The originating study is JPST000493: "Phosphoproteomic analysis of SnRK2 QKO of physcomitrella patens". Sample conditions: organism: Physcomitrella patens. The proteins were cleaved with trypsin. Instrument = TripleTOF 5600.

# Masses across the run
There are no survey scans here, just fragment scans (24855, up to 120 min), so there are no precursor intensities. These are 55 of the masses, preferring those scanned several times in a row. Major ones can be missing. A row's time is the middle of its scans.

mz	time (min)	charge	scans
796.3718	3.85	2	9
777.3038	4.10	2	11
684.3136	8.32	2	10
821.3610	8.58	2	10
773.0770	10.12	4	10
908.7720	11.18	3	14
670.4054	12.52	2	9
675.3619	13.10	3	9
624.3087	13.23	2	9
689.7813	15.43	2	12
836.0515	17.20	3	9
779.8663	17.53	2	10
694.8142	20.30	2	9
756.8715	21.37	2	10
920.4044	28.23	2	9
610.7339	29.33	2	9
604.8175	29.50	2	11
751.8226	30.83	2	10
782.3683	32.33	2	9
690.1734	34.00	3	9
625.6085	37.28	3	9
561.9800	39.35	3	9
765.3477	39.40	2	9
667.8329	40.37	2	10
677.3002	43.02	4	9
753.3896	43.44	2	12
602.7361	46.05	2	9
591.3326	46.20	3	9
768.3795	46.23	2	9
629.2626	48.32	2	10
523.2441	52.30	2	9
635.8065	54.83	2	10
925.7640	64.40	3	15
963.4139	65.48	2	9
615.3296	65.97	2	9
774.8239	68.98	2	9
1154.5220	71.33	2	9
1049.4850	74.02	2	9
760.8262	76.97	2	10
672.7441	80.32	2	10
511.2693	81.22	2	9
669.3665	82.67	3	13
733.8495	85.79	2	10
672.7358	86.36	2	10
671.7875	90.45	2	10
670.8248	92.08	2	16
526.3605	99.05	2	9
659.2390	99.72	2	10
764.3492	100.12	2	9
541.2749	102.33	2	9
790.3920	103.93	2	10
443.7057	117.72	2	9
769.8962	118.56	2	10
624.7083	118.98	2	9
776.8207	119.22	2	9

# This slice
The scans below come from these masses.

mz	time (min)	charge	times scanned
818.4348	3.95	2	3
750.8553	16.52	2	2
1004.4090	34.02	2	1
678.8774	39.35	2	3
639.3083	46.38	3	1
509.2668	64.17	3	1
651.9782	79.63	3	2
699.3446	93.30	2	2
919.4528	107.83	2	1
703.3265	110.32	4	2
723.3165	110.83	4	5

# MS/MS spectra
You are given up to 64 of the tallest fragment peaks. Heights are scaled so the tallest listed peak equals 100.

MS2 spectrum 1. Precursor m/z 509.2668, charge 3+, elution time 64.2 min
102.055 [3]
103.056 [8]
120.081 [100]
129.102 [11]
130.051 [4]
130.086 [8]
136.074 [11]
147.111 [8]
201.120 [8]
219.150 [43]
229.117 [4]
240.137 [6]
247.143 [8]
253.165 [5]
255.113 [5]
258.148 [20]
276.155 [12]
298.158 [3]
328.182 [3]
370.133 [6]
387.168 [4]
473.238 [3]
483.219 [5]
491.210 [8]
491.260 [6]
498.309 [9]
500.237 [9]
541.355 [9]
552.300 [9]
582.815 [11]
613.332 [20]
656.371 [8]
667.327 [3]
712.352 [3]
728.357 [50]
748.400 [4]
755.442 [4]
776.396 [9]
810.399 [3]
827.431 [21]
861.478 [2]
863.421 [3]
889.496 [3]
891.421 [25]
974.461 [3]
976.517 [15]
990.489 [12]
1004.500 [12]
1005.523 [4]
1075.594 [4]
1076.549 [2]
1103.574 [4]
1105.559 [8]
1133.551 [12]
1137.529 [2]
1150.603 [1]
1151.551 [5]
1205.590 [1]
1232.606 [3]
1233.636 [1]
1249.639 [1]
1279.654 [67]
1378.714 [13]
Leading candidate: FVDLLRDDYIEK
Probability: 99%
Ions assigned:
m/z 120.081: immonium F
m/z 1279.654: y10
m/z 219.150: a2
m/z 1378.714: y11
m/z 276.155: y2
m/z 582.815: y9^2
m/z 136.074: immonium Y
m/z 129.102: y1-18
m/z 552.300: y4
m/z 130.086: y1-17
m/z 147.111: y1
m/z 247.143: b2
m/z 201.120: DL-28 internal
m/z 229.117: DL internal
m/z 102.055: immonium E
m/z 667.327: y5

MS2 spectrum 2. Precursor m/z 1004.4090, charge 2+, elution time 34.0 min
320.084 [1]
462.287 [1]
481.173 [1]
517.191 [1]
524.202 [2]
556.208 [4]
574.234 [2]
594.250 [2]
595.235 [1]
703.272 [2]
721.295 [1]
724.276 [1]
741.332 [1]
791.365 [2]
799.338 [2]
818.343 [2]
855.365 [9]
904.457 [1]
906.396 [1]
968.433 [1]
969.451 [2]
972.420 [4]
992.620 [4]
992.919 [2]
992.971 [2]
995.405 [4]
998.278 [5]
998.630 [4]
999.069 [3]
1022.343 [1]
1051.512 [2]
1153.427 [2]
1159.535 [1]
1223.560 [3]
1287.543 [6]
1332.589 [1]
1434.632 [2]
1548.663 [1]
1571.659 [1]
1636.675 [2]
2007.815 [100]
Leading candidate: EGGESGGFGDM[+15.9949]LGGFM[+15.9949]GGGEK
Probability: 90%
Ions assigned:
m/z 2007.815: precursor
m/z 855.365: y9
m/z 1287.543: y13
m/z 556.208: b7-18
m/z 995.405: precursor-18^2
m/z 791.365: y9-64
m/z 1153.427: b12
m/z 594.250: y6
m/z 818.343: y17^2
m/z 703.272: b8-18
m/z 904.457: y10-64
m/z 517.191: b6
m/z 968.433: y10
m/z 1022.343: b11-18
m/z 741.332: y7
m/z 1548.663: y16

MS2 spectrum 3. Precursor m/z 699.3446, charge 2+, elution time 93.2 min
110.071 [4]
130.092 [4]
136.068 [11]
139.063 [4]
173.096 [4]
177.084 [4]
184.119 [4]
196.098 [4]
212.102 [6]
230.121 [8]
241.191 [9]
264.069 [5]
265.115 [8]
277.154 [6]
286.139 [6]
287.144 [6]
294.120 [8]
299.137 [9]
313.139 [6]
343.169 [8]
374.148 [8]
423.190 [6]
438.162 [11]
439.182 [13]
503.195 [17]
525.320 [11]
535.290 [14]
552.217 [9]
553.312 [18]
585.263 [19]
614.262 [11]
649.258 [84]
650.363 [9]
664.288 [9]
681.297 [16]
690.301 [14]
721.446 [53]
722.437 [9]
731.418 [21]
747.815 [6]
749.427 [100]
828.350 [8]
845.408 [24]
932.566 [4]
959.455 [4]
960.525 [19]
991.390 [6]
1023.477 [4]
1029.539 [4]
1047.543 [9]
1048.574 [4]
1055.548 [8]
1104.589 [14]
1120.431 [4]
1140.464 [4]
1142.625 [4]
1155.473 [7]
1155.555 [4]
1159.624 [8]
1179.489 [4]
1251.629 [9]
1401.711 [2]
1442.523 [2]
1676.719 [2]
Leading candidate: EGRPIPVPNSGM[+15.9949]Q
Probability: 99%
Ions assigned:
m/z 749.427: b7
m/z 649.258: y6
m/z 731.418: b7-18
m/z 960.525: b9
m/z 585.263: y6-64
m/z 553.312: b5
m/z 503.195: PNSGM[+15.9949] internal
m/z 535.290: b5-18
m/z 1104.589: b11
m/z 438.162: y4
m/z 299.137: PNS internal
m/z 650.363: b6
m/z 1047.543: b10
m/z 1251.629: b12
m/z 552.217: y5
m/z 343.169: b3
m/z 828.350: y8-17
m/z 212.102: PN internal
m/z 1029.539: b10-18

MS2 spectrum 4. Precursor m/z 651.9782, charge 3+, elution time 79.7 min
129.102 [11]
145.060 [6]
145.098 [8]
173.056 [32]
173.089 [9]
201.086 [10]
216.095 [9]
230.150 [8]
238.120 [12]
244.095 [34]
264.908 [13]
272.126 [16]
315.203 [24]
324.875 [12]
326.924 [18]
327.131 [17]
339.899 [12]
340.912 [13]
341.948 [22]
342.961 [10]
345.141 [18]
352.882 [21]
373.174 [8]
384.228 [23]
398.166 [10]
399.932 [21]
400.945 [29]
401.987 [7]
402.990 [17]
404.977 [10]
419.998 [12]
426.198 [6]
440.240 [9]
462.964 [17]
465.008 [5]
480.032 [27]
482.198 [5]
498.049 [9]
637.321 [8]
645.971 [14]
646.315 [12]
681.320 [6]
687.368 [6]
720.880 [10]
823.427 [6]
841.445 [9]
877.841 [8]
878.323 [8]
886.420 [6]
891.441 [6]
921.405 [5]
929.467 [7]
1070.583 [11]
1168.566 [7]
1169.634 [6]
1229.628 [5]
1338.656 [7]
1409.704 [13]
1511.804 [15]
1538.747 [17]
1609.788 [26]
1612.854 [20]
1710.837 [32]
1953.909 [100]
Leading candidate: DGATAEAAVTKEEAKS[+79.9663]PAK
Probability: 99%
Ions assigned:
m/z 1953.909: precursor
m/z 244.095: b3
m/z 1710.837: y16
m/z 173.056: b2
m/z 1609.788: y15
m/z 315.203: y3
m/z 384.228: y4-98
m/z 1612.854: y16-98
m/z 345.141: b4
m/z 327.131: b4-18
m/z 1538.747: y14
m/z 272.126: AEA internal
m/z 1511.804: y15-98
m/z 645.971: precursor-18^3
m/z 1409.704: y13
m/z 129.102: y1-18
m/z 1070.583: y10-98
m/z 201.086: AE internal
m/z 720.880: y14-98^2
m/z 398.166: b5-18
m/z 841.445: y8-98
m/z 216.095: a3
m/z 373.174: ATAE internal
m/z 230.150: TK internal
m/z 1168.566: y10
m/z 1338.656: y12
m/z 145.060: a2
m/z 891.441: y17^2
m/z 921.405: y8-18
m/z 482.198: y4

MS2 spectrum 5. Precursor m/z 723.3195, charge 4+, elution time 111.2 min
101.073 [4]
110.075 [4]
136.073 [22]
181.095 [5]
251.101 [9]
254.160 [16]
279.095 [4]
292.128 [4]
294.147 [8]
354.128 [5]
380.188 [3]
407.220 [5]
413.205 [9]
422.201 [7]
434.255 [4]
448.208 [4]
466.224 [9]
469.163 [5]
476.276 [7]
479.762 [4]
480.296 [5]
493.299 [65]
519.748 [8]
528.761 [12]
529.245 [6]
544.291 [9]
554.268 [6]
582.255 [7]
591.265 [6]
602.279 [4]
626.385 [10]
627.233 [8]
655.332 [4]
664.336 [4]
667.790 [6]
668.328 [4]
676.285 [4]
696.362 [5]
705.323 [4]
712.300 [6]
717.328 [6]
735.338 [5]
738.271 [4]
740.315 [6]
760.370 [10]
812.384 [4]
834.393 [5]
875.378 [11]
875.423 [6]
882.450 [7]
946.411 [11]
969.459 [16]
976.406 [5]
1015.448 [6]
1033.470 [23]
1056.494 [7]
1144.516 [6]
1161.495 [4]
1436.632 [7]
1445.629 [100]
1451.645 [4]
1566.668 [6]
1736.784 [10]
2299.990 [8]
Leading candidate: RPRT[+79.9663]PPSTT[+79.9663]PTVDYQSADSEHLM[+15.9949]K
Probability: 50%
Other contenders: RPRT[+79.9663]PPS[+79.9663]TTPTVDYQSADSEHLM[+15.9949]K (prob. 20%); RPRT[+79.9663]PPST[+79.9663]TPTVDYQSADSEHLM[+15.9949]K (prob. 15%)
Ions assigned, taking the likeliest candidate:
m/z 1445.629: precursor^2
m/z 493.299: b4-98
m/z 1033.470: y9
m/z 136.073: immonium Y
m/z 254.160: b2
m/z 969.459: y9-64
m/z 528.761: b9-98^2
m/z 875.378: y7
m/z 946.411: y8
m/z 760.370: y6
m/z 1736.784: y15
m/z 251.101: DY-28 internal
m/z 413.205: PTVD internal
m/z 544.291: y4
m/z 294.147: y2
m/z 2299.990: y20
m/z 1056.494: b9-98
m/z 717.328: b12-18^2
m/z 1015.448: y9-18
m/z 591.265: b4
m/z 1144.516: y10-17
m/z 1566.668: b13
m/z 667.790: b11-18^2
m/z 696.362: y6-64
m/z 480.296: y4-64
m/z 1451.645: b12
m/z 279.095: DY internal
m/z 655.332: y5-18
m/z 292.128: YQ internal

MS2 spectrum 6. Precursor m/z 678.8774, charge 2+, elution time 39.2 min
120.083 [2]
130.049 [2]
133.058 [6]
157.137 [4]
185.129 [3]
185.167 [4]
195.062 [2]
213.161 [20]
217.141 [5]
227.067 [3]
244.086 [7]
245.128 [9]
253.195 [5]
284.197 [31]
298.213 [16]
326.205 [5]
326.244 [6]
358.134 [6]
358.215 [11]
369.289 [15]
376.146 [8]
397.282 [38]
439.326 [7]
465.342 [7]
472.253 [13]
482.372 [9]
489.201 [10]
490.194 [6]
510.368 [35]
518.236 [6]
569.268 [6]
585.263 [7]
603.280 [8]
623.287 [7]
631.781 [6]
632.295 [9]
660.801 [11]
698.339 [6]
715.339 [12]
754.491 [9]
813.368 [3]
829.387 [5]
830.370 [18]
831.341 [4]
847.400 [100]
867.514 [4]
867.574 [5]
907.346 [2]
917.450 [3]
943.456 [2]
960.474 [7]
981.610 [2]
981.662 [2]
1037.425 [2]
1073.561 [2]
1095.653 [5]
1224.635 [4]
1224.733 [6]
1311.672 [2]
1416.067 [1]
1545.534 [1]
Leading candidate: VLALLPFLNNEN
Probability: 99%
Ions assigned:
m/z 847.400: y7
m/z 397.282: b4
m/z 510.368: b5
m/z 284.197: b3
m/z 213.161: b2
m/z 830.370: y7-17
m/z 298.213: LAL internal
m/z 369.289: a4
m/z 715.339: PFLNNE internal
m/z 358.215: LPF internal
m/z 754.491: b7
m/z 245.128: PF internal
m/z 482.372: a5
m/z 603.280: y5
m/z 376.146: y3
m/z 585.263: y5-18
m/z 960.474: y8
m/z 358.134: y3-18
m/z 490.194: y4
m/z 829.387: y7-18
m/z 867.574: b8
m/z 1095.653: b10
m/z 185.167: a2
m/z 185.129: LA internal
m/z 120.083: immonium F
m/z 943.456: y8-17
m/z 981.610: b9
m/z 1073.561: y9

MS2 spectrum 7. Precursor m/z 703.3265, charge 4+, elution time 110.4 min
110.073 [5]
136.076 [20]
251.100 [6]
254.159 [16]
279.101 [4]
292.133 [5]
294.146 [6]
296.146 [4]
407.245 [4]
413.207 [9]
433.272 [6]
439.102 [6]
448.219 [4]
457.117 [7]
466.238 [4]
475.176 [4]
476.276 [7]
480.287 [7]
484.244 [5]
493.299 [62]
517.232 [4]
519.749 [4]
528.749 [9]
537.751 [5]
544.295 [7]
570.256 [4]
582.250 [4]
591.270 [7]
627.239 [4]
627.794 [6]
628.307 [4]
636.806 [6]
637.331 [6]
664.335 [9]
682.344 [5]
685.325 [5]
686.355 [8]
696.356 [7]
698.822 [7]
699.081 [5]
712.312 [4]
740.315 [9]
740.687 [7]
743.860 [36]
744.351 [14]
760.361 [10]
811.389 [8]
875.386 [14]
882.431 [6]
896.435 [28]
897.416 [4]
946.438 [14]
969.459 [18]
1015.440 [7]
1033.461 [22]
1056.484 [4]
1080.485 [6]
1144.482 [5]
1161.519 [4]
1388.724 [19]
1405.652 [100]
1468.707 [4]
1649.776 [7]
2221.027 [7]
Leading candidate: RPRT[+79.9663]PPSTTPTVDYQSADSEHLM[+15.9949]K
Probability: 95%
Ions assigned:
m/z 493.299: b4-98
m/z 743.860: b13^2
m/z 1033.461: y9
m/z 136.076: immonium Y
m/z 1388.724: b13-98
m/z 969.459: y9-64
m/z 254.159: b2
m/z 875.386: y7
m/z 946.438: y8
m/z 760.361: y6
m/z 528.749: b9-18^2
m/z 686.355: b12^2
m/z 811.389: y7-64
m/z 544.295: y4
m/z 740.687: y20^3
m/z 1015.440: y9-18
m/z 1649.776: b14
m/z 591.270: b4
m/z 698.822: precursor-18^4
m/z 636.806: b11^2
m/z 882.431: y8-64
m/z 294.146: y2
m/z 627.794: b11-18^2
m/z 1144.482: y10-17
m/z 537.751: b9^2
m/z 110.073: immonium H
m/z 699.081: precursor-17^4
m/z 1161.519: y10
m/z 517.232: y9^2
m/z 628.307: b11-17^2
m/z 1056.484: b9-18
m/z 1468.707: b13-18
m/z 296.146: b4^2

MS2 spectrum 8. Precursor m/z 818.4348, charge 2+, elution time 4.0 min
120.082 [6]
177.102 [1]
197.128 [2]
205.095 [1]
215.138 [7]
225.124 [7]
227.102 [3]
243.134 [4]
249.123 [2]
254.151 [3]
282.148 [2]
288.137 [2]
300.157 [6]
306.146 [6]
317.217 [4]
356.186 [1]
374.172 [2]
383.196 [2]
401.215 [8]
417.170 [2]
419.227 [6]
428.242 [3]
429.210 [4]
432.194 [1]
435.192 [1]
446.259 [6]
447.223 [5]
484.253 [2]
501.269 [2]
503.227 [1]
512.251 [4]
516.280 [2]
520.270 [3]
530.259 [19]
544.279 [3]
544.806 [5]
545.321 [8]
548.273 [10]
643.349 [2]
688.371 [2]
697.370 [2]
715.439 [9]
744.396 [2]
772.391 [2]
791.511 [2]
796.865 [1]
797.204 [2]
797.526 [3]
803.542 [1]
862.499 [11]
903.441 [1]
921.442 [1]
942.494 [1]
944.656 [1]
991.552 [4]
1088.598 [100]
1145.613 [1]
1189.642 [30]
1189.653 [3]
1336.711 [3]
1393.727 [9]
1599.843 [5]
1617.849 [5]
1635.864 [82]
Leading candidate: ELGFTPEFGLVEGLK
Probability: 99%
Ions assigned:
m/z 1088.598: y10
m/z 1635.864: precursor
m/z 1189.642: y11
m/z 530.259: b5-18
m/z 862.499: y8
m/z 548.273: b5
m/z 1393.727: y13
m/z 715.439: y7
m/z 545.321: y5
m/z 215.138: a2
m/z 225.124: b2-18
m/z 300.157: b3
m/z 120.082: immonium F
m/z 446.259: y4
m/z 306.146: GFT internal
m/z 419.227: a4
m/z 544.806: y10^2
m/z 447.223: b4
m/z 991.552: y9
m/z 317.217: y3
m/z 429.210: b4-18
m/z 243.134: b2
m/z 544.279: PEFGL internal
m/z 1336.711: y12
m/z 227.102: PE internal
m/z 428.242: y4-18
m/z 282.148: b3-18
m/z 374.172: PEF internal
m/z 249.123: FT internal
m/z 697.370: y13^2
m/z 688.371: y13-18^2
m/z 903.441: b8-18
m/z 205.095: GF internal
m/z 921.442: b8
m/z 177.102: GF-28 internal

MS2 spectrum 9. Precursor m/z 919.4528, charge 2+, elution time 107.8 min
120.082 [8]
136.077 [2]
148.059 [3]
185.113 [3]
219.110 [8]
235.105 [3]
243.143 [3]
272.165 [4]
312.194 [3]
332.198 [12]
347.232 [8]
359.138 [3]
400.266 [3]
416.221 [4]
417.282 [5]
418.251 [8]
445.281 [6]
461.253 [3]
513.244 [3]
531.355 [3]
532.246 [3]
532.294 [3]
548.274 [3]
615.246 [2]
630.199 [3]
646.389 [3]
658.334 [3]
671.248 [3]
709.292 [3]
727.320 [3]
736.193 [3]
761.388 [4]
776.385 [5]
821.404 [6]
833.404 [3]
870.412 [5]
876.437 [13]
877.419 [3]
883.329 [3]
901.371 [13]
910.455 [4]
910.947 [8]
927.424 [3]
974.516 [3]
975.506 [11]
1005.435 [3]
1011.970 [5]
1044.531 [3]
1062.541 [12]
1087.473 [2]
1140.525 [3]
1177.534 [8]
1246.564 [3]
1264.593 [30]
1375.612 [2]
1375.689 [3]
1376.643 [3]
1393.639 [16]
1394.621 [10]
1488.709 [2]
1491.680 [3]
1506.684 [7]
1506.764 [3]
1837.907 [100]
Leading candidate: FALLESDSVDDDLASLK
Probability: 99%
Ions assigned:
m/z 1837.907: precursor
m/z 1264.593: y12
m/z 1393.639: y13
m/z 876.437: y8
m/z 1062.541: y10
m/z 332.198: b3
m/z 975.506: y9
m/z 120.082: immonium F
m/z 219.110: b2
m/z 910.947: precursor-17^2
m/z 347.232: y3
m/z 445.281: b4
m/z 776.385: b7
m/z 910.455: precursor-18^2
m/z 531.355: y5
m/z 646.389: y6
m/z 1044.531: y10-18
m/z 1246.564: y12-18
m/z 1491.680: b14
m/z 1488.709: y14-18
m/z 1375.612: y13-18

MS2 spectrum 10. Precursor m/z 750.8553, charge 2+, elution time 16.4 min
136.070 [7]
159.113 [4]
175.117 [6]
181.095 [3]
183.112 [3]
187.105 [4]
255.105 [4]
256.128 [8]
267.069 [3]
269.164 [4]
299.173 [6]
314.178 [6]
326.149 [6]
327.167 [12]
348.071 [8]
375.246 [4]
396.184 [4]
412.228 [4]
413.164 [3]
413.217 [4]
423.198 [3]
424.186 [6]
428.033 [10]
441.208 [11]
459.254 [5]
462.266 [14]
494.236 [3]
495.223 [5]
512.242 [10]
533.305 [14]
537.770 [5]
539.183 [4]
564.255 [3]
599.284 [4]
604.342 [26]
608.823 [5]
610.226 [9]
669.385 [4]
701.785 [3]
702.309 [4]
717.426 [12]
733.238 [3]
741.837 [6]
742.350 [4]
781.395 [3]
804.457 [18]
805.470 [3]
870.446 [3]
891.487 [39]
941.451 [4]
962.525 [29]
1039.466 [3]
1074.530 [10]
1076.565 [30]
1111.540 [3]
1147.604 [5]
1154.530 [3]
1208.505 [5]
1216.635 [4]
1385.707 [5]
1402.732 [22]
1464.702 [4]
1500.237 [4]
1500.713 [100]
Leading candidate: SVS[+79.9663]ANASSIAASTVR
Probability: 90%
Other contenders: S[+79.9663]VSANASSIAASTVR (prob. 5%)
Ions assigned, taking the likeliest candidate:
m/z 891.487: y9
m/z 1076.565: y11
m/z 962.525: y10
m/z 604.342: y6
m/z 804.457: y8
m/z 462.266: y4
m/z 533.305: y5
m/z 327.167: b4-98
m/z 717.426: y7
m/z 441.208: b5-98
m/z 512.242: b6-98
m/z 610.226: b6
m/z 256.128: b3-98
m/z 741.837: precursor-18^2
m/z 175.117: y1
m/z 608.823: y13-98^2
m/z 1147.604: y12
m/z 539.183: b5
m/z 742.350: precursor-17^2
m/z 1216.635: y13-98
m/z 941.451: b11-98
m/z 187.105: b2
m/z 599.284: b7-98
m/z 159.113: a2
m/z 870.446: b10-98
m/z 1039.466: b11

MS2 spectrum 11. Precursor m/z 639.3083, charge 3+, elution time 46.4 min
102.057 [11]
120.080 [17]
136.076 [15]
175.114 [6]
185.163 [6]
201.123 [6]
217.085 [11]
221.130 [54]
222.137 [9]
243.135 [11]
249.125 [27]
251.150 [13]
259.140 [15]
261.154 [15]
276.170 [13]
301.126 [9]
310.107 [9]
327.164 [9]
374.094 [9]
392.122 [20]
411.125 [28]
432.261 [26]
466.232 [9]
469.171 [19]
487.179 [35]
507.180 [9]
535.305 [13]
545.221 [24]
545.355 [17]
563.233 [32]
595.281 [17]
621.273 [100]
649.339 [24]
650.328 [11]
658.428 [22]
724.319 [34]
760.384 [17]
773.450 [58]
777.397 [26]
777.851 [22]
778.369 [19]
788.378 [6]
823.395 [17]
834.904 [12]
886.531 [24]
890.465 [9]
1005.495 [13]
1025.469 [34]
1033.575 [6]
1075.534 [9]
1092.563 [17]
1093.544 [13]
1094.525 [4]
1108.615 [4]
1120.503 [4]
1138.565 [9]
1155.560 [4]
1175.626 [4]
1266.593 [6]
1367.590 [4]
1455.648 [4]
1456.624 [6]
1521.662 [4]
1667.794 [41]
Leading candidate: HLSQEEVSDLQNNVFR as its M+1 isotope
Probability: 25%
Other contenders: HLSQEEVSDLQN[+0.9840]NVFR (prob. 15%); HLSQEEVSDLQ[+0.9840]NNVFR (prob. 10%)
Ions assigned, taking the likeliest candidate:
m/z 724.319: b6
m/z 1025.469: b9
m/z 777.397: y6
m/z 649.339: y5
m/z 823.395: b7
m/z 1092.563: y9
m/z 760.384: y6-17
m/z 120.080: immonium F
m/z 595.281: b5
m/z 535.305: y4
m/z 1005.495: y8
m/z 251.150: b2
m/z 1075.534: y9-17
m/z 466.232: b4
m/z 788.378: b14-18^2
m/z 1266.593: b11

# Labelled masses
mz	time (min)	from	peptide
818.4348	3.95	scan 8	ELGFTPEFGLVEGLK
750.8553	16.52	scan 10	SVS[+79.9663]ANASSIAASTVR (site uncertain)
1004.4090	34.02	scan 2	EGGESGGFGDM[+15.9949]LGGFM[+15.9949]GGGEK
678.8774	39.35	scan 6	VLALLPFLNNEN
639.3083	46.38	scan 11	HLSQEEVSDLQNNVFR as its M+1 isotope (only a guess)
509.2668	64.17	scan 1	FVDLLRDDYIEK
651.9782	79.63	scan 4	DGATAEAAVTKEEAKS[+79.9663]PAK
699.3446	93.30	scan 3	EGRPIPVPNSGM[+15.9949]Q
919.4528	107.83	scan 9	FALLESDSVDDDLASLK
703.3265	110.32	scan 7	RPRT[+79.9663]PPSTTPTVDYQSADSEHLM[+15.9949]K
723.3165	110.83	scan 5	RPRT[+79.9663]PPSTT[+79.9663]PTVDYQSADSEHLM[+15.9949]K (site uncertain)